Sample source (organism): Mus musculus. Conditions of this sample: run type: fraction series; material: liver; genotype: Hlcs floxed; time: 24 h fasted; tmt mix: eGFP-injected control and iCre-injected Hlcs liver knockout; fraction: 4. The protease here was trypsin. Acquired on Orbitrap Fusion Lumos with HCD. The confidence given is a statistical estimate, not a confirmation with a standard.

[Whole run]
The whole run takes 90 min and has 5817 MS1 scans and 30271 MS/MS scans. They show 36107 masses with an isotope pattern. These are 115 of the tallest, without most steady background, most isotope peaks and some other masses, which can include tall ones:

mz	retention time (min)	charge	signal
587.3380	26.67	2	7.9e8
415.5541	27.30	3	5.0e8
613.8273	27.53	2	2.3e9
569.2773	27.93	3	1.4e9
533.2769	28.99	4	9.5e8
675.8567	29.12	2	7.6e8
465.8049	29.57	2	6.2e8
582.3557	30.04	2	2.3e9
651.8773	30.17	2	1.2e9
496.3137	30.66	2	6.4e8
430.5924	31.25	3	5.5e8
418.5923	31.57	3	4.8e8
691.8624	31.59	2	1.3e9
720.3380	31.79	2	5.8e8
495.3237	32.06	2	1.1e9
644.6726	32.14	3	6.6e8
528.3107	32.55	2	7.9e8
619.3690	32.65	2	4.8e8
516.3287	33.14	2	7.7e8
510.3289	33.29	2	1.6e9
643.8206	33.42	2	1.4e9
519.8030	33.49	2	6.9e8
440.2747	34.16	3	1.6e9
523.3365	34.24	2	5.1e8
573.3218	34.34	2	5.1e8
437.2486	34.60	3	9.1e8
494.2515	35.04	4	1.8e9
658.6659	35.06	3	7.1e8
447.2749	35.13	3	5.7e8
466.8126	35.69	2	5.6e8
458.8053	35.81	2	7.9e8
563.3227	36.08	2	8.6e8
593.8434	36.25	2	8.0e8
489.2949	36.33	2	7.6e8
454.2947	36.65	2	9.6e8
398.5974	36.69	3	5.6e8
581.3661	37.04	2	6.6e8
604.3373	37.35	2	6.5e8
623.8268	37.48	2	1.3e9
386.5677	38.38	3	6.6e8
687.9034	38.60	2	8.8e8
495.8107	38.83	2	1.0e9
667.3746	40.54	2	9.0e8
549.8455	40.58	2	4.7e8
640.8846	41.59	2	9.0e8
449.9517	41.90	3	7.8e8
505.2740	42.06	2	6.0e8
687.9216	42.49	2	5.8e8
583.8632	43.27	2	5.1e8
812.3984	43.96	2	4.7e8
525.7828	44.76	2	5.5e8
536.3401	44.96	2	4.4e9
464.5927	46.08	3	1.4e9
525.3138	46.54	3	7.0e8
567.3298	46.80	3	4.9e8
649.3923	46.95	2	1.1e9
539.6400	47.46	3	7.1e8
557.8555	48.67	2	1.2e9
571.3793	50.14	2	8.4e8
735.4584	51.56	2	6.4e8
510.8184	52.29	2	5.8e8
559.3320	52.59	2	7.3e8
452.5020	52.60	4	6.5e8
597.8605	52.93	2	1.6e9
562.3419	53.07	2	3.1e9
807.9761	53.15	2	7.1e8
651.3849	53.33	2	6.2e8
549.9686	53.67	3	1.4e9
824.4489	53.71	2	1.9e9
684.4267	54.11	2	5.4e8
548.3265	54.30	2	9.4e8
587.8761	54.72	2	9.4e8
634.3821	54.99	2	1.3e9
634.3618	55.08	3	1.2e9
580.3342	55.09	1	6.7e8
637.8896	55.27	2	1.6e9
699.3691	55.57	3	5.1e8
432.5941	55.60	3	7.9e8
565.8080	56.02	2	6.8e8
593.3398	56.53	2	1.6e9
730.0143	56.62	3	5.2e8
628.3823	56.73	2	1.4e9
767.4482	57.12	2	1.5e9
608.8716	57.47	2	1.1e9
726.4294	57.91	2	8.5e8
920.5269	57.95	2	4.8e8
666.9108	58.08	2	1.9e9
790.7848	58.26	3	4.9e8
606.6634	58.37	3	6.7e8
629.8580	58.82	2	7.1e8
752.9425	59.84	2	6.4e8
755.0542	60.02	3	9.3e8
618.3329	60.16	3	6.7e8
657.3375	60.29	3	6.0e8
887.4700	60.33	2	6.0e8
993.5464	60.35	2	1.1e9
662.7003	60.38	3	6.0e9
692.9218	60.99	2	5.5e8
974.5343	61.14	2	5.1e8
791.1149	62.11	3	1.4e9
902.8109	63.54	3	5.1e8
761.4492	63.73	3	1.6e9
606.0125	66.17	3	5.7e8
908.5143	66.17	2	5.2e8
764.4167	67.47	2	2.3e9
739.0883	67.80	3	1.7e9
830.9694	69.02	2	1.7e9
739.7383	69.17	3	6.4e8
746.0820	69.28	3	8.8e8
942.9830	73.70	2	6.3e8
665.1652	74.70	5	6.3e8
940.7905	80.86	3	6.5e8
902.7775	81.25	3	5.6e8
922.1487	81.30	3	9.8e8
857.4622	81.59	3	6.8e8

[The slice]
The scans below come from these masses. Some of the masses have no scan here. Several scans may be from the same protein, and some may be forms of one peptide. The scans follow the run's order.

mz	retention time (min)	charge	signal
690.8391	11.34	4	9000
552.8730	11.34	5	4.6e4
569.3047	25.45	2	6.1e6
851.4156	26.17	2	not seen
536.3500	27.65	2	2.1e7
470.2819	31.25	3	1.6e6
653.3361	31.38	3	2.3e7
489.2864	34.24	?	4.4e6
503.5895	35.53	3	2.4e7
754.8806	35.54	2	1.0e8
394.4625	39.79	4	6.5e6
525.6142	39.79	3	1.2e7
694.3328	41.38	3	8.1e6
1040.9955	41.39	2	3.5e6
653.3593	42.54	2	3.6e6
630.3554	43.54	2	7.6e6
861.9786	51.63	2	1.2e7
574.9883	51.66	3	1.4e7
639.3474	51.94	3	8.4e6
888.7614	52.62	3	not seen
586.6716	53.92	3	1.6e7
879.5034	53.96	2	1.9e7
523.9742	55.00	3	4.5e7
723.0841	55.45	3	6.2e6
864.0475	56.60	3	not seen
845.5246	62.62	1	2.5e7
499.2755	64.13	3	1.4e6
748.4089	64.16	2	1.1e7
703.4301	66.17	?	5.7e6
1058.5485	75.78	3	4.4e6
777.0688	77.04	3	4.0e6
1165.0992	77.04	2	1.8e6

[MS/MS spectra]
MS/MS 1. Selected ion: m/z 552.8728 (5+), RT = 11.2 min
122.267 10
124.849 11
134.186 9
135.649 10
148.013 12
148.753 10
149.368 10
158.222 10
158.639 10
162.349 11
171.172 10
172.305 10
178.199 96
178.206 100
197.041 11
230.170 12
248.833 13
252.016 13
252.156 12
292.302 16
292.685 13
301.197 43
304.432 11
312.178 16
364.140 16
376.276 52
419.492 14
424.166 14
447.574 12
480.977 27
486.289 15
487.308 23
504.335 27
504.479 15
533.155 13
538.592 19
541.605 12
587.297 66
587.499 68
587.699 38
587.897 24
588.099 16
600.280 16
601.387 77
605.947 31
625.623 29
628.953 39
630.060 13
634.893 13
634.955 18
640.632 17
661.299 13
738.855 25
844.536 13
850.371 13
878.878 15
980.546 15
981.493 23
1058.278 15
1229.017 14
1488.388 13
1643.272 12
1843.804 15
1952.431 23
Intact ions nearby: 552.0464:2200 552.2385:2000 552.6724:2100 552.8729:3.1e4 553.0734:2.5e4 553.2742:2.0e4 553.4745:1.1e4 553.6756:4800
Peak identities: 376.276 y1 | 504.335 y2 | 601.387 y3 | 301.197 y3 2+ | 486.289 b2 | 312.178 b3 2+ | 981.493 b6 | 738.855 b10 2+ | 538.592 b11 3+ | 605.947 b13 3+ | 634.955 b14 3+ | 487.308 y2-NH3 | 292.685 y3-NH3 2+ | 230.170 tag ion
Proposed peptide: (+229.16)-QQHTQEHTQEHSDSQEPQK(+229.16)
Chance of being right: 0.99
Protein: Peroxisome assembly protein 26 (Pex26, Q8BGI5)

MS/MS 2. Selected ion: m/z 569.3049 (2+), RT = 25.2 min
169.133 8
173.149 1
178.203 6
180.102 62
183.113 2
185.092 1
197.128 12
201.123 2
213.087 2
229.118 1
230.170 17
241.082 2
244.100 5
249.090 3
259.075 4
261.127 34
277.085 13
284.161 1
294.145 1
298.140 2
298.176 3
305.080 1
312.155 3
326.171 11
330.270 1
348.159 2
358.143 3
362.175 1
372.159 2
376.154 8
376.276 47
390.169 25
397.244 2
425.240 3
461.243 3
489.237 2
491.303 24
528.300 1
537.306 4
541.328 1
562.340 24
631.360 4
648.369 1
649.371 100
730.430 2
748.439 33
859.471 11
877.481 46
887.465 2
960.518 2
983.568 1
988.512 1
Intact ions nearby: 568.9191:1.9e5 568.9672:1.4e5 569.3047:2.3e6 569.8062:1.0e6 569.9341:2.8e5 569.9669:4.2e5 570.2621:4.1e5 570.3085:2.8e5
Peak identities: 376.276 y1 | 491.303 y2 | 562.340 y3 | 649.371 y4 | 748.439 y5 | 877.481 y6 | 261.127 b2 | 390.169 b3 | 489.237 b4 | 631.360 y4-H2O | 730.430 y5-H2O | 859.471 y6-H2O | 960.518 y7-CH4SO | 197.128 b2-CH4SO | 326.171 b3-CH4SO | 372.159 b3-H2O | 425.240 b4-CH4SO | 362.175 a3 | 461.243 a4 | 537.306 prec-CH4SO 2+ | 201.123 int. EV-CO | 229.118 int. EV | 249.090 int. M(+15.99)E-CO | 259.075 int. M(+15.99)E-H2O | 277.085 int. M(+15.99)E | 358.143 int. M(+15.99)EV-H2O | 376.154 int. M(+15.99)EV | 230.170 tag ion
Proposed peptide: LM(+15.99)EVSADK(+229.16)
Chance of being right: 0.99
Protein: Lupus La protein homolog (Ssb, P32067)

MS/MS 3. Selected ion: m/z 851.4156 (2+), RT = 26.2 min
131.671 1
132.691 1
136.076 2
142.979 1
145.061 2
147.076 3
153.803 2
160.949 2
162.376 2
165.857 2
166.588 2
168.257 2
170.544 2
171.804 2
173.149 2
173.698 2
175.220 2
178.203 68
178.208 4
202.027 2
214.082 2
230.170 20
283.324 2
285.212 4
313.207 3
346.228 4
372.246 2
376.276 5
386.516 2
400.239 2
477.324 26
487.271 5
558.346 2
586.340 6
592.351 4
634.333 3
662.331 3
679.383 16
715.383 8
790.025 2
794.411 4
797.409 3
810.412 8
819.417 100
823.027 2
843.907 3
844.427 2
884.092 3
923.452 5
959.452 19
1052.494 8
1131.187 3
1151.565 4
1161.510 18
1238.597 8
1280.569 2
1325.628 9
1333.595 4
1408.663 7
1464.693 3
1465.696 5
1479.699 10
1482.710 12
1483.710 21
Peak identities: 376.276 y1 | 477.324 y2 | 592.351 y3 | 679.383 y4 | 794.411 y5 | 923.452 y6 | 1052.494 y7 | 1151.565 y8 | 1238.597 y9 | 1325.628 y10 | 400.239 b2-CH4SO | 487.271 b3-CH4SO | 586.340 b4-CH4SO | 715.383 b5-CH4SO | 844.427 b6-CH4SO | 959.452 b7-CH4SO | 1161.510 b9-CH4SO | 819.417 prec-CH4SO 2+ | 230.170 tag ion
Proposed peptide: (+229.16)-M(+15.99)SSVEEDSDTK(+229.16)
Chance of being right: 0.99
Protein: Scaffold attachment factor B1 (Safb, D3YXK2)

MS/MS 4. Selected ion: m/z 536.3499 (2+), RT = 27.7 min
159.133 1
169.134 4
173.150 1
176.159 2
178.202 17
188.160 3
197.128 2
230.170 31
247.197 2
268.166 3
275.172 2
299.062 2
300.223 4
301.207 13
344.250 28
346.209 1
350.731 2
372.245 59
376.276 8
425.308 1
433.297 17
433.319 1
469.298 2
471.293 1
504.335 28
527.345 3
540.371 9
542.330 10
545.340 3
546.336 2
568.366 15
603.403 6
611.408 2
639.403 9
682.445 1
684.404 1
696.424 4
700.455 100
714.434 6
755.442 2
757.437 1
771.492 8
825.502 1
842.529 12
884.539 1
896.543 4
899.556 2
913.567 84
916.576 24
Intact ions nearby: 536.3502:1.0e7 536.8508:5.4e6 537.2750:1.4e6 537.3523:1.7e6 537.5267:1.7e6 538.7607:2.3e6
Peak identities: nothing assigned
Proposed peptide: none found

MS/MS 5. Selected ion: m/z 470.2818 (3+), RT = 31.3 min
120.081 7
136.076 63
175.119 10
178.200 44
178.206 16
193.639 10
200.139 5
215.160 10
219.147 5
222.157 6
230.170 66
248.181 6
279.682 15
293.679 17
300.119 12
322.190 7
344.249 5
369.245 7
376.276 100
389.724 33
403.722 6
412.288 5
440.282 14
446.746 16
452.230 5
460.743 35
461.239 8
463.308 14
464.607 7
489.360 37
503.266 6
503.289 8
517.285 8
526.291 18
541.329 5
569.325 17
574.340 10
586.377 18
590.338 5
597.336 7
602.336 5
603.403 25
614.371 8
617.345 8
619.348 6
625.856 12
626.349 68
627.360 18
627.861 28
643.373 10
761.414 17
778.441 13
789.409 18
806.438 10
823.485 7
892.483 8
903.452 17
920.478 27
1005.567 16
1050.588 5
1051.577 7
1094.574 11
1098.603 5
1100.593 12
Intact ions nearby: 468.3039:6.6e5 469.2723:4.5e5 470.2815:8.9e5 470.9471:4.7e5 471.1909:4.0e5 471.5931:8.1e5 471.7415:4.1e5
Peak identities: 376.276 y1 | 489.360 y2 | 603.403 y3 | 823.485 y5 | 193.639 b1 2+ | 293.679 b3 2+ | 643.373 b4 | 322.190 b4 2+ | 806.438 b5 | 403.722 b5 2+ | 920.478 b6 | 460.743 b6 2+ | 517.285 b7 2+ | 586.377 y3-NH3 | 440.282 b2-NH3 | 569.325 b3-NH3 | 626.349 b4-NH3 | 789.409 b5-NH3 | 903.452 b6-NH3 | 452.230 b6-NH3 2+ | 778.441 a5 | 892.483 a6 | 464.607 prec-NH3 3+ | 136.076 imm(Y) | 230.170 tag ion
Proposed peptide: (+229.16)-RAEGYNLK(+229.16)
Chance of being right: 0.99
Protein: Serine/threonine-protein phosphatase 2A 55 kDa regulatory subunit B delta isoform (Ppp2r2d, Q925E7)

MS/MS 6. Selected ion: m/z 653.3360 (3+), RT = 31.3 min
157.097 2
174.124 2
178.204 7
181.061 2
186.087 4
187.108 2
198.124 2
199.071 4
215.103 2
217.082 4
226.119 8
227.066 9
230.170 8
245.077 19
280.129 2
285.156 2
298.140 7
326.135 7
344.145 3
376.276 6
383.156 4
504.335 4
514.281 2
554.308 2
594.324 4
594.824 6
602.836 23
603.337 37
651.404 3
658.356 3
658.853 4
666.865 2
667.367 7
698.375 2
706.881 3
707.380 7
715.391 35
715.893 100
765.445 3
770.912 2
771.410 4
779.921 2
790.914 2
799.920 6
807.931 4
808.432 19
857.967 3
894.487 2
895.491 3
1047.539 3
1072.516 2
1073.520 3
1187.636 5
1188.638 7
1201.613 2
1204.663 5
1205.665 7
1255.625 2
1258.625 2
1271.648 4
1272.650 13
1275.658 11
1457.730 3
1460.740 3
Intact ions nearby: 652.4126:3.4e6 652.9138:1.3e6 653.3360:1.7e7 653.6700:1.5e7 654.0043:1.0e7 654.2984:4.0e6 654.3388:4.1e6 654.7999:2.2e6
Peak identities: 376.276 y1 | 504.335 y2 | 651.404 y3 | 765.445 y4 | 894.487 y5 | 554.308 y7 2+ | 1204.663 y8 | 602.836 y8 2+ | 666.865 y9 2+ | 715.391 y10 2+ | 807.931 y12 2+ | 245.077 b2 | 344.145 b3 | 1187.636 y8-NH3 | 594.324 y8-NH3 2+ | 658.356 y9-NH3 2+ | 706.881 y10-NH3 2+ | 770.912 y11-NH3 2+ | 227.066 b2-H2O | 326.135 b3-H2O | 383.156 b4-H2O | 217.082 a2 | 285.156 int. VGQ | 230.170 tag ion | 594.824 y8-NH3 2+ isotope | 658.853 y9-NH3 2+ isotope | 895.491 y5 isotope | 1188.638 y8-NH3 isotope
Proposed peptide: EDVGQPQPGRENFQK(+229.16)
Chance of being right: 0.99
Protein: Transgelin-2 (Tagln2, Q9WVA4)

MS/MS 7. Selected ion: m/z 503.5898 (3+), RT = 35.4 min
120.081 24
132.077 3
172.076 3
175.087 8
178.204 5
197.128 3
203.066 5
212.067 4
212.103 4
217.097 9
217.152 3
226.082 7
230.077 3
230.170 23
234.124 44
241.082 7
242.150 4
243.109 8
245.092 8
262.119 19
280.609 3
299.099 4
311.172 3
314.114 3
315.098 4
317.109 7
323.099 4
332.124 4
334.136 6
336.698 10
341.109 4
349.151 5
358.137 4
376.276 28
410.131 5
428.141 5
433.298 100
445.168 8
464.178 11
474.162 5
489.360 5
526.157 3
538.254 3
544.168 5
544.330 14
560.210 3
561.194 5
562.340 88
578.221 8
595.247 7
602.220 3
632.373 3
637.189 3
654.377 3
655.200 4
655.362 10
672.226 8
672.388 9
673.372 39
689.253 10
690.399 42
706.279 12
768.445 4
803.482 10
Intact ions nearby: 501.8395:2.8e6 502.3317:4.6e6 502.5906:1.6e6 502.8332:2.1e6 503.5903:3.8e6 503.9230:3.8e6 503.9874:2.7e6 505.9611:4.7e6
Peak identities: 376.276 y1 | 433.298 y2 | 217.152 y2 2+ | 562.340 y3 | 690.399 y4 | 803.482 y5 | 262.119 b2 | 349.151 b3 | 464.178 b4 | 578.221 b5 | 706.279 b6 | 544.330 y3-H2O | 672.388 y4-H2O | 673.372 y4-NH3 | 336.698 y4-H2O 2+ | 245.092 b2-NH3 | 332.124 b3-NH3 | 560.210 b5-H2O | 561.194 b5-NH3 | 689.253 b6-NH3 | 234.124 a2 | 203.066 int. SD | 230.077 int. DN | 242.150 int. QL | 243.109 int. NQ | 299.099 int. SDN-H2O | 317.109 int. SDN | 358.137 int. DNQ | 445.168 int. SDNQ | 120.081 imm(F) | 230.170 tag ion
Proposed peptide: NFSDNQLQEGK(+229.16)
Chance of being right: 0.99
Protein: Transgelin-2 (Tagln2, Q9WVA4)

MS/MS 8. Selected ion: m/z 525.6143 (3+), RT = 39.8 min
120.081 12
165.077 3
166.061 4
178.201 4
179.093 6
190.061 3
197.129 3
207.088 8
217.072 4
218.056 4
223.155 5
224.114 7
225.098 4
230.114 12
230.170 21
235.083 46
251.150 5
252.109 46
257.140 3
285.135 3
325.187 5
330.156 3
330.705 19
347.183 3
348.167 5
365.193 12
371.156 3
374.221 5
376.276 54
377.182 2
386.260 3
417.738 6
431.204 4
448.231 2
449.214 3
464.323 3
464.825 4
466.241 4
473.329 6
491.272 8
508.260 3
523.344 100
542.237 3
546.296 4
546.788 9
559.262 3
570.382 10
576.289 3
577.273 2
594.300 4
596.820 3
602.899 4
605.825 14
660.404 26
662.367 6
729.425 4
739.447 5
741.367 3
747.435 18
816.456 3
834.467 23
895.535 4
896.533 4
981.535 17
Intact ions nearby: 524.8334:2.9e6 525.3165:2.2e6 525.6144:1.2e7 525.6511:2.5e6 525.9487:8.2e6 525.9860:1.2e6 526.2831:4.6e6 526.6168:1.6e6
Peak identities: 376.276 y1 | 523.344 y2 | 660.404 y3 | 330.705 y3 2+ | 747.435 y4 | 374.221 y4 2+ | 834.467 y5 | 417.738 y5 2+ | 981.535 y6 | 491.272 y6 2+ | 605.825 y8 2+ | 662.367 y9 2+ | 252.109 b2 | 365.193 b3 | 466.241 b4 | 594.300 b5 | 741.367 b6 | 729.425 y4-H2O | 816.456 y5-H2O | 546.296 y7-H2O 2+ | 546.788 y7-NH3 2+ | 596.820 y8-H2O 2+ | 235.083 b2-NH3 | 347.183 b3-H2O | 348.167 b3-NH3 | 448.231 b4-H2O | 449.214 b4-NH3 | 576.289 b5-H2O | 577.273 b5-NH3 | 224.114 a2 | 207.088 int. SH-H2O | 223.155 int. HL-CO | 225.098 int. SH | 230.114 int. TQ | 251.150 int. HL | 257.140 int. HF-CO | 285.135 int. HF | 377.182 int. TQF | 120.081 imm(F) | 230.170 tag ion
Proposed peptide: NHLTQFSSHFK(+229.16)
Chance of being right: 0.99
Protein: Glycogen debranching enzyme (Agl, F8VPN4)

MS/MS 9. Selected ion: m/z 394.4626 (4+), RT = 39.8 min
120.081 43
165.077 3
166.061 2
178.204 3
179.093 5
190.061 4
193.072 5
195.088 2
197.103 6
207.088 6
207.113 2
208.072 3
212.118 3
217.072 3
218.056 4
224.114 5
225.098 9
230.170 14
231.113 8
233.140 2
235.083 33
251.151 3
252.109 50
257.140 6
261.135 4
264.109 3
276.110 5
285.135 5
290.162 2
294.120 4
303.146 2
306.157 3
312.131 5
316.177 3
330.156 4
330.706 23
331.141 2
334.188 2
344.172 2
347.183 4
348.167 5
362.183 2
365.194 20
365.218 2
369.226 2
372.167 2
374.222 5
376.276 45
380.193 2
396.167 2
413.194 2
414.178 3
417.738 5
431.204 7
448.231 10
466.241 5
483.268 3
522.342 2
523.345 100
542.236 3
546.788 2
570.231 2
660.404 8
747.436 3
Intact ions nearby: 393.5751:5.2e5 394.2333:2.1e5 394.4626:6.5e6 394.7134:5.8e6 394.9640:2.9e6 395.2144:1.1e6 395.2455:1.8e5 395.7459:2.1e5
Same neutral mass as scan 8, at another charge and at about the same time. Shared peaks include that scan's b4, y1, y2, y3, y3 2+, y4, y4 2+ and y5 2+.
Peak identities: 376.276 y1 | 523.345 y2 | 660.404 y3 | 330.706 y3 2+ | 747.436 y4 | 374.222 y4 2+ | 417.738 y5 2+ | 252.109 b2 | 365.194 b3 | 466.241 b4 | 365.218 y4-H2O 2+ | 546.788 y7-NH3 2+ | 235.083 b2-NH3 | 347.183 b3-H2O | 348.167 b3-NH3 | 448.231 b4-H2O | 362.183 b6-H2O 2+ | 224.114 a2 | 197.103 int. SH-CO | 207.088 int. SH-H2O | 225.098 int. SH | 251.151 int. HL | 257.140 int. HF-CO | 285.135 int. HF | 294.120 int. SSH-H2O | 312.131 int. SSH | 372.167 int. SHF | 120.081 imm(F) | 230.170 tag ion
Proposed peptide: NHLTQFSSHFK(+229.16)
Chance of being right: 0.99
Protein: Glycogen debranching enzyme (Agl, F8VPN4)

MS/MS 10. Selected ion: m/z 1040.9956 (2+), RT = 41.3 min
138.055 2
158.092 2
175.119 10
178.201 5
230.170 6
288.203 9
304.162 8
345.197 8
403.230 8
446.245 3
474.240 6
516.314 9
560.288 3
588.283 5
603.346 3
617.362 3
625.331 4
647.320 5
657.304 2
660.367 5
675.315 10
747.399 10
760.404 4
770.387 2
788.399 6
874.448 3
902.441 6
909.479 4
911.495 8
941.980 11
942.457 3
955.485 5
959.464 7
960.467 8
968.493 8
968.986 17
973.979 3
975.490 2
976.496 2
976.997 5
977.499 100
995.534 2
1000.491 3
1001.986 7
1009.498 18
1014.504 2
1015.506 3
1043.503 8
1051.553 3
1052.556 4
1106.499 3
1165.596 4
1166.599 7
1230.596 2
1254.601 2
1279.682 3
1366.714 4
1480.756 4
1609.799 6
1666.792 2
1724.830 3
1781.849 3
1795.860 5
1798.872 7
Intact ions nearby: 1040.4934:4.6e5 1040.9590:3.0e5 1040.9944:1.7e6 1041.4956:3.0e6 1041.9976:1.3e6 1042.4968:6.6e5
Peak identities: 175.119 y1 | 288.203 y2 | 516.314 y4 | 617.362 y5 | 975.490 y8 | 345.197 b1 | 474.240 b2 | 588.283 b3 | 675.315 b4 | 788.399 b5 | 902.441 b6 | 959.464 b7 | 1106.499 b8 | 158.092 y1-NH3 | 911.495 y8-CH4SO | 657.304 b4-H2O | 770.387 b5-H2O | 446.245 a2 | 560.288 a3 | 647.320 a4 | 760.404 a5 | 874.448 a6 | 230.170 tag ion | 960.467 b7 isotope
Proposed peptide: (+229.16)-DENSINGM(+15.99)PNM(+15.99)TVELR
Chance of being right: 0.99
Protein: Glycogen debranching enzyme (Agl, F8VPN4)

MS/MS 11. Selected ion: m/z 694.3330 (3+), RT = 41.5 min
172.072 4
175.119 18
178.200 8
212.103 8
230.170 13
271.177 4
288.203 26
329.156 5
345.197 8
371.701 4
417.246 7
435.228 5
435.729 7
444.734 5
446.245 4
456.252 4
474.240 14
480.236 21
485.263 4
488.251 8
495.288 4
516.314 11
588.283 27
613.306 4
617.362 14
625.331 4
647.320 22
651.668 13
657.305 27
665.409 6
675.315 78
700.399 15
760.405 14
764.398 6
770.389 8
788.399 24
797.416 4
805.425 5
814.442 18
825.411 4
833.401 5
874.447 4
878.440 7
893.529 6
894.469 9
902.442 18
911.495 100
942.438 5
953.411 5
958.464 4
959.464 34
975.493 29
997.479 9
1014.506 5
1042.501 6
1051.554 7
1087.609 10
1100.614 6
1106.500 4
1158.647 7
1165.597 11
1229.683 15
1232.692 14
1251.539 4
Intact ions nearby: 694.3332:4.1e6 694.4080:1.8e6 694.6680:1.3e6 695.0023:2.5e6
The same neutral mass as scan 10, at another charge and at about the same time. Recurring here: that scan's b6, b7, b8, y1, y2, y4, y5 and y8.
Peak identities: 175.119 y1 | 288.203 y2 | 417.246 y3 | 516.314 y4 | 617.362 y5 | 764.398 y6 | 878.440 y7 | 975.493 y8 | 488.251 y8 2+ | 345.197 b1 | 474.240 b2 | 588.283 b3 | 675.315 b4 | 788.399 b5 | 902.442 b6 | 959.464 b7 | 1106.500 b8 | 271.177 y2-NH3 | 700.399 y6-CH4SO | 814.442 y7-CH4SO | 911.495 y8-CH4SO | 958.464 y8-NH3 | 456.252 y8-CH4SO 2+ | 657.305 b4-H2O | 770.389 b5-H2O | 942.438 b7-NH3 | 1042.501 b8-CH4SO | 446.245 a2 | 647.320 a4 | 760.405 a5 | 874.447 a6 | 172.072 int. NG | 212.103 int. PN | 230.170 tag ion
Proposed peptide: (+229.16)-DENSINGM(+15.99)PNM(+15.99)TVELR
Chance of being right: 0.99
Protein: Glycogen debranching enzyme (Agl, F8VPN4)

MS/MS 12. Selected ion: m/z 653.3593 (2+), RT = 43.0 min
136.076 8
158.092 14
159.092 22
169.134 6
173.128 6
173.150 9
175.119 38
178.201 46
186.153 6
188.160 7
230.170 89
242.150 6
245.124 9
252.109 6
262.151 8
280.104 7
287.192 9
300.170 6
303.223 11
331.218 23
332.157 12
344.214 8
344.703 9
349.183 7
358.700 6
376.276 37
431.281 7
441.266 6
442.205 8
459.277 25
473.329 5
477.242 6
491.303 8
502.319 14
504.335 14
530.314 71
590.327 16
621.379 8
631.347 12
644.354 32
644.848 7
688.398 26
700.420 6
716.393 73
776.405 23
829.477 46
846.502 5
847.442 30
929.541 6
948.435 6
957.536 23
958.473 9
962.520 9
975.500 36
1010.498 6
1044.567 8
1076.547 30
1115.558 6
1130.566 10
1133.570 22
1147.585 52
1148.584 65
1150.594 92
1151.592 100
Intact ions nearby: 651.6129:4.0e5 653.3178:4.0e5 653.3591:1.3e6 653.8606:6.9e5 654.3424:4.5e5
Peak identities: 175.119 y1 | 262.151 y2 | 349.183 y3 | 477.242 y4 | 590.327 y5 | 776.405 y6 | 847.442 y7 | 975.500 y8 | 331.218 b1 | 459.277 b2 | 530.314 b3 | 716.393 b4 | 829.477 b5 | 957.536 b6 | 1044.567 b7 | 158.092 y1-NH3 | 245.124 y2-NH3 | 332.157 y3-NH3 | 958.473 y8-NH3 | 441.266 b2-H2O | 303.223 a1 | 431.281 a2 | 502.319 a3 | 688.398 a4 | 929.541 a6 | 644.354 prec-H2O 2+ | 644.848 prec-NH3 2+ | 242.150 int. LQ | 300.170 int. WL | 159.092 imm(W) | 230.170 tag ion
Proposed peptide: (+229.16)-TQAWLQSSR
Chance of being right: 0.99
Protein: Apolipoprotein C-IV (Apoc4, Q61268)

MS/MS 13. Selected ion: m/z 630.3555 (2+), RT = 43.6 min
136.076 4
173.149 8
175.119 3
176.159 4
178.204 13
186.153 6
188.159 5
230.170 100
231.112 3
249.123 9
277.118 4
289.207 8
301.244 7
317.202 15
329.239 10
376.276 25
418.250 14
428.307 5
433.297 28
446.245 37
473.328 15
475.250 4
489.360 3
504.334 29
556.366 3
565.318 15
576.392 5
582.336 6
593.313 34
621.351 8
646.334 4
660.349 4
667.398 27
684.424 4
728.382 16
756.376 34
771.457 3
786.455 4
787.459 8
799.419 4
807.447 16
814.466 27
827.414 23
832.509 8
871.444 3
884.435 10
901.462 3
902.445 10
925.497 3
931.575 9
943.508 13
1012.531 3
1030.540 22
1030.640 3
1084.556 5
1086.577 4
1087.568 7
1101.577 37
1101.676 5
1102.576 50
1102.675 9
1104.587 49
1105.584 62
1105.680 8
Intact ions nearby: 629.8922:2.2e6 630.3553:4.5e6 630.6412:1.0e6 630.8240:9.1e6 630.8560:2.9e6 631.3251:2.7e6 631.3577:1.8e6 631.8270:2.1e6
Peak identities: 376.276 y1 | 433.297 y2 | 504.334 y3 | 667.398 y4 | 814.466 y5 | 943.508 y6 | 317.202 b1 | 446.245 b2 | 593.313 b3 | 756.376 b4 | 827.414 b5 | 884.435 b6 | 925.497 y6-H2O | 289.207 a1 | 418.250 a2 | 565.318 a3 | 728.382 a4 | 799.419 a5 | 621.351 prec-H2O 2+ | 136.076 imm(Y) | 230.170 tag ion
Proposed peptide: (+229.16)-SEFYAGK(+229.16)
Chance of being right: 0.99
Protein: Serine protease inhibitor A3N (Serpina3n, Q91WP6)

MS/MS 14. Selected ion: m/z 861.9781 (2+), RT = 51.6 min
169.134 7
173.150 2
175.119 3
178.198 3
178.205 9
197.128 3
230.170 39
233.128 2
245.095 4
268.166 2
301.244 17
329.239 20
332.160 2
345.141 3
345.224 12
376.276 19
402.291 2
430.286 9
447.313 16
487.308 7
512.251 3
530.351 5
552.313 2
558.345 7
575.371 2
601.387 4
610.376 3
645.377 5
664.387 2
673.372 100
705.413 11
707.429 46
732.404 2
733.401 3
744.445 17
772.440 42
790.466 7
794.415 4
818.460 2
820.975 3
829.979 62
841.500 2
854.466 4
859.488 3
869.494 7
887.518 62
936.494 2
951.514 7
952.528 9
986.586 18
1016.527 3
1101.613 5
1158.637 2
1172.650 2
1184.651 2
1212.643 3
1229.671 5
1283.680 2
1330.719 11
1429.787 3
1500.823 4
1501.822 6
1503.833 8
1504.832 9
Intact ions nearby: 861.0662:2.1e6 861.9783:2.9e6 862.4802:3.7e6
Peak identities: 376.276 y1 | 447.313 y2 | 610.376 y3 | 707.429 y4 | 854.466 y5 | 951.514 y6 | 329.239 b1 | 430.286 b2 | 487.308 b3 | 558.345 b4 | 673.372 b5 | 772.440 b6 | 869.494 b7 | 1016.527 b8 | 790.466 y5-CH4SO | 887.518 y6-CH4SO | 986.586 y7-CH4SO | 1101.613 y8-CH4SO | 1172.650 y9-CH4SO | 1229.671 y10-CH4SO | 1330.719 y11-CH4SO | 952.528 b8-CH4SO | 1212.643 b10-CH4SO | 1283.680 b11-CH4SO | 301.244 a1 | 402.291 a2 | 530.351 a4 | 645.377 a5 | 744.445 a6 | 841.500 a7 | 829.979 prec-CH4SO 2+ | 169.134 int. VP-CO | 197.128 int. VP | 245.095 int. PM(+15.99) | 332.160 int. PYA | 345.141 int. TGAD | 230.170 tag ion
Proposed peptide: (+229.16)-VTGADVPM(+15.99)PYAK(+229.16)
Chance of being right: 0.99
Protein: Pyruvate dehydrogenase E1 component subunit beta, mitochondrial (Pdhb, Q9D051)

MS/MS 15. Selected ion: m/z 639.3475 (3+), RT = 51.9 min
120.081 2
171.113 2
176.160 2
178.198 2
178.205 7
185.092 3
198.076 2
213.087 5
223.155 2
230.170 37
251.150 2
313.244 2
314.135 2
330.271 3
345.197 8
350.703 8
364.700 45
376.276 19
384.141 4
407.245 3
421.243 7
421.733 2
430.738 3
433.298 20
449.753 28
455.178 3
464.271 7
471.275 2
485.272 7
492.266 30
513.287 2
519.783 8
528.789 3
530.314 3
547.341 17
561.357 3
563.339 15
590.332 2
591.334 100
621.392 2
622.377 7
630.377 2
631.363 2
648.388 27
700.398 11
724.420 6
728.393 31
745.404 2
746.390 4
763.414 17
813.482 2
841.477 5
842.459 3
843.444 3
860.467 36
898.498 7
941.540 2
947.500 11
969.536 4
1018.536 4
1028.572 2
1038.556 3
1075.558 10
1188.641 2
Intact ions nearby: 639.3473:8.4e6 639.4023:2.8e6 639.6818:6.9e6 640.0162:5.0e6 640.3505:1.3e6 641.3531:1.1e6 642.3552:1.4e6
Peak identities: 376.276 y1 | 433.298 y2 | 547.341 y3 | 648.388 y4 | 763.414 y5 | 860.467 y6 | 430.738 y6 2+ | 947.500 y7 | 1018.536 y8 | 1075.558 y9 | 1188.641 y10 | 345.197 b1 | 492.266 b2 | 591.334 b3 | 728.393 b4 | 364.700 b4 2+ | 841.477 b5 | 421.243 b5 2+ | 898.498 b6 | 449.753 b6 2+ | 969.536 b7 | 485.272 b7 2+ | 528.789 b8 2+ | 530.314 y3-NH3 | 630.377 y4-H2O | 631.363 y4-NH3 | 745.404 y5-H2O | 746.390 y5-NH3 | 842.459 y6-H2O | 843.444 y6-NH3 | 421.733 y6-H2O 2+ | 1038.556 b8-H2O | 519.783 b8-H2O 2+ | 464.271 a2 | 563.339 a3 | 700.398 a4 | 813.482 a5 | 941.540 a7 | 171.113 int. LG | 185.092 int. SP | 213.087 int. PD | 223.155 int. HL-CO | 251.150 int. HL | 314.135 int. PDT | 120.081 imm(F) | 230.170 tag ion
Proposed peptide: (+229.16)-DFVHLGASPDTNGK(+229.16)
Chance of being right: 0.99
Protein: Interferon regulatory factor 3 (Irf3, P70671)

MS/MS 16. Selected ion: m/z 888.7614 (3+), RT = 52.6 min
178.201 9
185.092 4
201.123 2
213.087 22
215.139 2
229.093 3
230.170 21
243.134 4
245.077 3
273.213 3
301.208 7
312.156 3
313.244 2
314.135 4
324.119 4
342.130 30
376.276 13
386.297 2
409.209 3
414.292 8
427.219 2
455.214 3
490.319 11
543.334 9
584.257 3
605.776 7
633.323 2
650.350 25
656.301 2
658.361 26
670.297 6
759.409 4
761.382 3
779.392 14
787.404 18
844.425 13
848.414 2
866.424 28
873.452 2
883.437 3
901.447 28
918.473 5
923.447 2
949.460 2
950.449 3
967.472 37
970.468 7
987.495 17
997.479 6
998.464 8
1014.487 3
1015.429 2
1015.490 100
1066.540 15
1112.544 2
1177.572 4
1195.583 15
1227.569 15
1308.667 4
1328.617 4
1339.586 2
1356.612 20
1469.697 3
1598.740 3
Peak identities: 376.276 y1 | 490.319 y2 | 650.350 y3 | 779.392 y4 | 866.424 y5 | 967.472 y6 | 1066.540 y7 | 1195.583 y8 | 1308.667 y9 | 301.208 b1 | 414.292 b2 | 543.334 b3 | 658.361 b4 | 787.404 b5 | 844.425 b6 | 901.447 b7 | 1015.490 b8 | 1112.544 b9 | 1227.569 b10 | 1356.612 b11 | 1469.697 b12 | 1598.740 b13 | 633.323 y3-NH3 | 761.382 y4-H2O | 848.414 y5-H2O | 949.460 y6-H2O | 950.449 y6-NH3 | 1177.572 y8-H2O | 883.437 b7-H2O | 997.479 b8-H2O | 998.464 b8-NH3 | 1339.586 b11-NH3 | 273.213 a1 | 386.297 a2 | 759.409 a5 | 873.452 a7 | 987.495 a8 | 1328.617 a11 | 185.092 int. PD-CO | 201.123 int. VT | 213.087 int. PD | 215.139 int. IE-CO | 229.093 int. GGN | 243.134 int. IE | 245.077 int. ED | 324.119 int. PDE-H2O | 342.130 int. PDE | 455.214 int. PDEI | 584.257 int. PDEIE | 230.170 tag ion
Proposed peptide: (+229.16)-AIEDEGGNPDEIEVTSEC(+57.02)NK(+229.16)
Chance of being right: 0.99
Protein: Scaffold attachment factor B1 (Safb, D3YXK2)

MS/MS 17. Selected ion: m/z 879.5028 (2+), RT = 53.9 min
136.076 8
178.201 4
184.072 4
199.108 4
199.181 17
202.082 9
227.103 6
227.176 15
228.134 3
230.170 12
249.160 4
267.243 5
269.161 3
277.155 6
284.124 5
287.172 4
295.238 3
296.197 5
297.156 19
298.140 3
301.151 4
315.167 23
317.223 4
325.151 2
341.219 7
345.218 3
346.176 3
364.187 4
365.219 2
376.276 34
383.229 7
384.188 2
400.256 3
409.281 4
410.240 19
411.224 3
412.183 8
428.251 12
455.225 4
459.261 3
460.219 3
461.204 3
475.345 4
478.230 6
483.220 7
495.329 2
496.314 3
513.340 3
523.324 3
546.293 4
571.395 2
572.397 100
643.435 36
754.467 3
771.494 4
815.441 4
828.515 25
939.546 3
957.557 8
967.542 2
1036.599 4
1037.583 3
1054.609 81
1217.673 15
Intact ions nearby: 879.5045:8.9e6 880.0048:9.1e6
Peak identities: 376.276 y1 | 475.345 y2 | 572.397 y3 | 643.435 y4 | 771.494 y5 | 828.515 y6 | 957.557 y7 | 1054.609 y8 | 1217.673 y9 | 227.176 b2 | 341.219 b3 | 428.251 b4 | 754.467 y5-NH3 | 939.546 y7-H2O | 1036.599 y8-H2O | 1037.583 y8-NH3 | 410.240 b4-H2O | 411.224 b4-NH3 | 523.324 b5-H2O | 199.181 a2 | 400.256 a4 | 184.072 int. NS-H2O | 199.108 int. PE-CO | 202.082 int. NS | 227.103 int. PE | 228.134 int. IN | 249.160 int. LY-CO | 277.155 int. LY | 284.124 int. PEG | 297.156 int. QAP | 315.167 int. INS | 346.176 int. SLY-H2O | 364.187 int. SLY | 412.183 int. PEGQ | 478.230 int. NSLY | 483.220 int. PEGQA | 136.076 imm(Y) | 230.170 tag ion
Proposed peptide: LINSLYPEGQAPVK(+229.16)
Chance of being right: 0.99
Protein: Transgelin-2 (Tagln2, Q9WVA4)

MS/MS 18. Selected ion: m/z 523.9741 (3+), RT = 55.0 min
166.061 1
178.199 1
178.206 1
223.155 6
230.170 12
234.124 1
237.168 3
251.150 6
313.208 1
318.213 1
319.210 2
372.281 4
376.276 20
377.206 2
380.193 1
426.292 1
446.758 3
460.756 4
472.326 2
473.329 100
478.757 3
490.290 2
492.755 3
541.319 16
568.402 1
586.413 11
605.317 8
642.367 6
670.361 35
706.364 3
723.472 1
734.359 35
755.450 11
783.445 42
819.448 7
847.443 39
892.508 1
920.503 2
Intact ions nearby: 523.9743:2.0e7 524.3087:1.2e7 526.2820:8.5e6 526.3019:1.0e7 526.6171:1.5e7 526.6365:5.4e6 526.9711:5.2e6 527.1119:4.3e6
Peak identities: 376.276 y1 | 473.329 y2 | 237.168 y2 2+ | 586.413 y3 | 723.472 y4 | 377.206 b1 | 490.290 b2 | 605.317 b3 | 734.359 b4 | 847.443 b5 | 492.755 b6 2+ | 568.402 y3-H2O | 426.292 b2-CH4SO | 541.319 b3-CH4SO | 670.361 b4-CH4SO | 783.445 b5-CH4SO | 920.503 b6-CH4SO | 706.364 a4 | 819.448 a5 | 223.155 int. LH-CO | 251.150 int. LH | 380.193 int. ELH | 230.170 tag ion
Proposed peptide: (+229.16)-M(+15.99)IDELHLPK(+229.16)
Chance of being right: 0.99
Protein: Serine protease inhibitor A3N (Serpina3n, Q91WP6)

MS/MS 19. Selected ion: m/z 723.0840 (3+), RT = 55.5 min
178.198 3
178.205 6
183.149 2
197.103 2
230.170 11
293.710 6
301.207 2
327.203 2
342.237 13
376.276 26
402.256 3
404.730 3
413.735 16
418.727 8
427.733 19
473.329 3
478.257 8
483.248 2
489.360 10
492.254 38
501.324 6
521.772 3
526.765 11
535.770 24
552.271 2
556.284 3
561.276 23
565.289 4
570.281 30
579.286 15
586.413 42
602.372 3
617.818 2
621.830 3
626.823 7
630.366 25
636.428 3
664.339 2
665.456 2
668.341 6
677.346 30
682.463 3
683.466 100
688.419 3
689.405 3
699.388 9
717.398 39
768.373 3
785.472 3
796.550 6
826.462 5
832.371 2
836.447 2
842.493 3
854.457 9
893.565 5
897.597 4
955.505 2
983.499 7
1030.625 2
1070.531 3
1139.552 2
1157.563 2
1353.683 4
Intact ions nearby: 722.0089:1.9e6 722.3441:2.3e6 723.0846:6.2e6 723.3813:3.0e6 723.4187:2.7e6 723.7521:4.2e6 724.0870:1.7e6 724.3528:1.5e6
Peak identities: 376.276 y1 | 489.360 y2 | 586.413 y3 | 293.710 y3 2+ | 683.466 y4 | 342.237 y4 2+ | 796.550 y5 | 897.597 y6 | 301.207 b1 | 402.256 b2 | 501.324 b3 | 630.366 b4 | 717.398 b5 | 854.457 b6 | 427.733 b6 2+ | 983.499 b7 | 492.254 b7 2+ | 1070.531 b8 | 535.770 b8 2+ | 1157.563 b9 | 579.286 b9 2+ | 665.456 y4-H2O | 699.388 b5-H2O | 836.447 b6-H2O | 418.727 b6-H2O 2+ | 483.248 b7-H2O 2+ | 526.765 b8-H2O 2+ | 1139.552 b9-H2O | 570.281 b9-H2O 2+ | 626.823 b10-H2O 2+ | 1353.683 b11-H2O | 677.346 b11-H2O 2+ | 473.329 a3 | 602.372 a4 | 689.405 a5 | 826.462 a6 | 955.505 a7 | 230.170 tag ion
Proposed peptide: (+229.16)-ATVESHESSLTLPPIK(+229.16)
Chance of being right: 0.99
Protein: [Pyruvate dehydrogenase (acetyl-transferring)] kinase isozyme 2, mitochondrial (Pdk2, Q9JK42)

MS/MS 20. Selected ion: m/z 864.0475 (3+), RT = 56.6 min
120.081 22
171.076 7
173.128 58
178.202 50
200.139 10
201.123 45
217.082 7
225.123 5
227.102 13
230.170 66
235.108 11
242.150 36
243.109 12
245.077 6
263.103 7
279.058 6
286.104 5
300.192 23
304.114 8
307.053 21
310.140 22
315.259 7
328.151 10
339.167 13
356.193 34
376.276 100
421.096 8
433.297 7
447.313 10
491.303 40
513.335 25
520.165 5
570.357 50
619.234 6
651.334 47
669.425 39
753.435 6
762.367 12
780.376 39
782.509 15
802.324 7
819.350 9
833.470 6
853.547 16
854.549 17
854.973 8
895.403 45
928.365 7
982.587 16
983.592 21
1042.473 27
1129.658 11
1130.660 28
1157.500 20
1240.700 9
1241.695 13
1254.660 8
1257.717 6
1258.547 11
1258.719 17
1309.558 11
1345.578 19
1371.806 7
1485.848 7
Peak identities: nothing assigned
Proposed peptide: not identified

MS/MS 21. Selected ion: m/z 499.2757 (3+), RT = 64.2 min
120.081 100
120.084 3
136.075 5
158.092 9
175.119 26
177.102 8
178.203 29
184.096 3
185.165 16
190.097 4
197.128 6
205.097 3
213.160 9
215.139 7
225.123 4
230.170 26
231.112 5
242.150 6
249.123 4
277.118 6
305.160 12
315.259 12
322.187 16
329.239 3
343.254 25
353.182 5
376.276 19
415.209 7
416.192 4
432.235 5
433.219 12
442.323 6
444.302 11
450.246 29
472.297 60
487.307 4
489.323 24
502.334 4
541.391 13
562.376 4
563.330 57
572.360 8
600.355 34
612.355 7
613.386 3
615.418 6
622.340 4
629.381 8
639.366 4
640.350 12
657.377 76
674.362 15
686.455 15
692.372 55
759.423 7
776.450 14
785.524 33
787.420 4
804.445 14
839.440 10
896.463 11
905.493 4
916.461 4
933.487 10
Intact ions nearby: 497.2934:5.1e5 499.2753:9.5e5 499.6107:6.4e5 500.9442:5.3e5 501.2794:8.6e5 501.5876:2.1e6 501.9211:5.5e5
Peak identities: 175.119 y1 | 322.187 y2 | 450.246 y3 | 563.330 y4 | 692.372 y5 | 839.440 y6 | 896.463 y7 | 343.254 b1 | 472.297 b2 | 600.355 b3 | 657.377 b4 | 804.445 b5 | 933.487 b6 | 158.092 y1-NH3 | 305.160 y2-NH3 | 432.235 y3-H2O | 433.219 y3-NH3 | 674.362 y5-H2O | 639.366 b4-H2O | 640.350 b4-NH3 | 787.420 b5-NH3 | 916.461 b6-NH3 | 315.259 a1 | 444.302 a2 | 572.360 a3 | 629.381 a4 | 776.450 a5 | 905.493 a6 | 177.102 int. GF-CO | 205.097 int. GF | 242.150 int. LQ | 249.123 int. FE-CO | 277.118 int. FE | 120.081 imm(F) | 230.170 tag ion
Proposed peptide: (+229.16)-LEQGFELQFR
Chance of being right: 0.99
Protein: Glycogen debranching enzyme (Agl, F8VPN4)

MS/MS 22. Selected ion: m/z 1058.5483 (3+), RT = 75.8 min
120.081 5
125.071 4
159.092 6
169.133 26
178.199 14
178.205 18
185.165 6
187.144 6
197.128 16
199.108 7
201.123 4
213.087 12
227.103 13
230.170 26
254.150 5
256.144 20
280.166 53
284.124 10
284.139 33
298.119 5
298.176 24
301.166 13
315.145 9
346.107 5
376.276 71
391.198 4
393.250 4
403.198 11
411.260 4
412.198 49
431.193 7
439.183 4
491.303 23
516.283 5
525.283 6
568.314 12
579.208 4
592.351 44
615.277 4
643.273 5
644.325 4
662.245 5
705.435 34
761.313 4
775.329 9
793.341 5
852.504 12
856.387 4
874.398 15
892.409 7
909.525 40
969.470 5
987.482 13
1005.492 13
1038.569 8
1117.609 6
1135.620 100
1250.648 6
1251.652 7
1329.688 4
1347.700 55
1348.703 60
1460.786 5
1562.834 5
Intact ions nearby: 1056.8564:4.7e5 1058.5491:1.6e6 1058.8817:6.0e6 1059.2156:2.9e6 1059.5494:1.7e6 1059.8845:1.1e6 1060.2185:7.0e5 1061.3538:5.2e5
Peak identities: 376.276 y1 | 491.303 y2 | 592.351 y3 | 705.435 y4 | 852.504 y5 | 909.525 y6 | 1038.569 y7 | 1135.620 y8 | 568.314 y8 2+ | 1250.648 y9 | 1347.700 y10 | 1460.786 y11 | 644.325 b7 | 892.409 b9 | 1005.492 b10 | 1117.609 y8-H2O | 1329.688 y10-H2O | 874.398 b9-H2O | 987.482 b10-H2O | 185.165 a2 | 169.133 int. PV-CO | 197.128 int. PV | 199.108 int. PE-CO | 201.123 int. VT | 213.087 int. PD | 227.103 int. PE | 256.144 int. PW-CO | 280.166 int. PVT-H2O | 284.124 int. PEG | 284.139 int. PW | 298.176 int. PVT | 315.145 int. WQ | 411.260 int. PVTL | 412.198 int. PWQ | 431.193 int. PEGF | 439.183 int. PDPE | 525.283 int. LPWQ | 643.273 int. PDPEGF | 120.081 imm(F) | 159.092 imm(W) | 230.170 tag ion | 1251.652 y9 isotope | 1348.703 y10 isotope
Proposed peptide: LVGSTADM(+15.99)TLPWQPVTLPDPEGFLTDK(+229.16)
Chance of being right: 0.99
Protein: Interferon regulatory factor 3 (Irf3, P70671)

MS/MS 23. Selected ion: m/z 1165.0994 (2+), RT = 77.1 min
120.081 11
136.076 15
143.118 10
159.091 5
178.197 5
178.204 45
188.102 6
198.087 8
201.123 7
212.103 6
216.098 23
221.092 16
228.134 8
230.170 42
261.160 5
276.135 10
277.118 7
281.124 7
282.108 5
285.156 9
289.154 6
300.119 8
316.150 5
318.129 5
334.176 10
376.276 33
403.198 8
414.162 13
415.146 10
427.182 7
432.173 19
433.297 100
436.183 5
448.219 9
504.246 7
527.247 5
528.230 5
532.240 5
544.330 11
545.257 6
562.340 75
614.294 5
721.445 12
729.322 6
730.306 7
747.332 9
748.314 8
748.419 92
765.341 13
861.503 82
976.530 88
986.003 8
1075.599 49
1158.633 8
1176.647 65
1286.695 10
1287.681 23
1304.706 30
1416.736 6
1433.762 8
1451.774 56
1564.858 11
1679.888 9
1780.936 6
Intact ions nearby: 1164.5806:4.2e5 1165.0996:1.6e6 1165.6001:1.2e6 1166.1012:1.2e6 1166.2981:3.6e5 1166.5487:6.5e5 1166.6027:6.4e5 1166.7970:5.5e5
Peak identities: 376.276 y1 | 433.297 y2 | 562.340 y3 | 748.419 y4 | 861.503 y5 | 976.530 y6 | 1075.599 y7 | 1176.647 y8 | 1304.706 y9 | 1451.774 y10 | 1564.858 y11 | 1679.888 y12 | 1780.936 y13 | 221.092 b2 | 334.176 b3 | 448.219 b4 | 765.341 b7 | 544.330 y3-H2O | 1158.633 y8-H2O | 1286.695 y9-H2O | 1287.681 y9-NH3 | 1433.762 y10-H2O | 532.240 b5-NH3 | 747.332 b7-H2O | 748.314 b7-NH3 | 188.102 int. NT-CO | 198.087 int. NT-H2O | 201.123 int. TV | 216.098 int. NT | 228.134 int. IN | 261.160 int. IF | 276.135 int. FQ | 285.156 int. GIN | 300.119 int. TTD-H2O | 316.150 int. TVD | 318.129 int. TTD | 432.173 int. NTTD | 504.246 int. DIFQ | 120.081 imm(F) | 136.076 imm(Y) | 159.091 imm(W) | 230.170 tag ion
Proposed peptide: YGINTTDIFQTVDLWEGK(+229.16)
Chance of being right: 0.99
Protein: Transgelin-2 (Tagln2, Q9WVA4)

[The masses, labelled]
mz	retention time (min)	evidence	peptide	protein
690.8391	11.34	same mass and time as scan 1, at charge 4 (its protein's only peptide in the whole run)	(+229.16)-QQHTQEHTQEHSDSQEPQK(+229.16)	Pex26 (rests on one peptide)
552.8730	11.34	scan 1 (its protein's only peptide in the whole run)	(+229.16)-QQHTQEHTQEHSDSQEPQK(+229.16)	Pex26 (rests on one peptide)
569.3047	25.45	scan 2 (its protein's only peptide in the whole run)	LM(+15.99)EVSADK(+229.16)	Ssb (rests on one peptide)
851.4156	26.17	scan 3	(+229.16)-M(+15.99)SSVEEDSDTK(+229.16)	Safb
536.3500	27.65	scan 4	not assigned	-
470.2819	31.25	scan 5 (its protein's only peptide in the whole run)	(+229.16)-RAEGYNLK(+229.16)	Ppp2r2d (rests on one peptide)
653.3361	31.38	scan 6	EDVGQPQPGRENFQK(+229.16)	Tagln2
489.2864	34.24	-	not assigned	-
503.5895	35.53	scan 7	NFSDNQLQEGK(+229.16)	Tagln2
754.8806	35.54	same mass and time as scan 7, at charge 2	NFSDNQLQEGK(+229.16)	Tagln2
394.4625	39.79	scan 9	NHLTQFSSHFK(+229.16)	Agl
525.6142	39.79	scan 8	NHLTQFSSHFK(+229.16)	Agl
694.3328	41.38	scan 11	(+229.16)-DENSINGM(+15.99)PNM(+15.99)TVELR	Agl
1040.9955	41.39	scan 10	(+229.16)-DENSINGM(+15.99)PNM(+15.99)TVELR	Agl
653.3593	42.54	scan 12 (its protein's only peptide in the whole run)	(+229.16)-TQAWLQSSR	Apoc4 (rests on one peptide)
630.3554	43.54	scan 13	(+229.16)-SEFYAGK(+229.16)	Serpina3n
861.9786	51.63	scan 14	(+229.16)-VTGADVPM(+15.99)PYAK(+229.16)	Pdhb
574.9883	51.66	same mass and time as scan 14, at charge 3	(+229.16)-VTGADVPM(+15.99)PYAK(+229.16)	Pdhb
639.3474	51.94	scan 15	(+229.16)-DFVHLGASPDTNGK(+229.16)	Irf3
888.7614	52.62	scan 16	(+229.16)-AIEDEGGNPDEIEVTSEC(+57.02)NK(+229.16)	Safb
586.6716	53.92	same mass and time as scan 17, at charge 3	LINSLYPEGQAPVK(+229.16)	Tagln2
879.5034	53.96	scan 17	LINSLYPEGQAPVK(+229.16)	Tagln2
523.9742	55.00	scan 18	(+229.16)-M(+15.99)IDELHLPK(+229.16)	Serpina3n
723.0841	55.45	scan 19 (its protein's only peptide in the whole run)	(+229.16)-ATVESHESSLTLPPIK(+229.16)	Pdk2 (rests on one peptide)
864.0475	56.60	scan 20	not assigned	-
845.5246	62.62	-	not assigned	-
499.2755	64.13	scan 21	(+229.16)-LEQGFELQFR	Agl
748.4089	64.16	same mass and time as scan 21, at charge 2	(+229.16)-LEQGFELQFR	Agl
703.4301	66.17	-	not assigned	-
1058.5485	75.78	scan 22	LVGSTADM(+15.99)TLPWQPVTLPDPEGFLTDK(+229.16)	Irf3
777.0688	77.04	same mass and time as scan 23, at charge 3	YGINTTDIFQTVDLWEGK(+229.16)	Tagln2
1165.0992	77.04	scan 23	YGINTTDIFQTVDLWEGK(+229.16)	Tagln2

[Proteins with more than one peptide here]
- Scans 3 and 16: 2 peptides of Scaffold attachment factor B1 (Safb, D3YXK2). These scans cover residues 64-83 and 404-414 of its 937 residues.
- Scans 6, 7, 17 and 23: 4 peptides of Transgelin-2 (Tagln2, Q9WVA4). These scans cover residues 40-54, 65-78, 103-120 and 161-171 of its 199 residues.
- Scans 8, 9, 10, 11 and 21: 3 peptides of Glycogen debranching enzyme (Agl, F8VPN4). These scans cover residues 25-34, 792-807 and 865-875 of its 1532 residues.
- Scans 13 and 18: 2 peptides of Serine protease inhibitor A3N (Serpina3n, Q91WP6). These scans cover residues 227-233 and 305-313 of its 418 residues.
- Scans 15 and 22: 2 peptides of Interferon regulatory factor 3 (Irf3, P70671). These scans cover residues 116-129 and 222-248 of its 419 residues.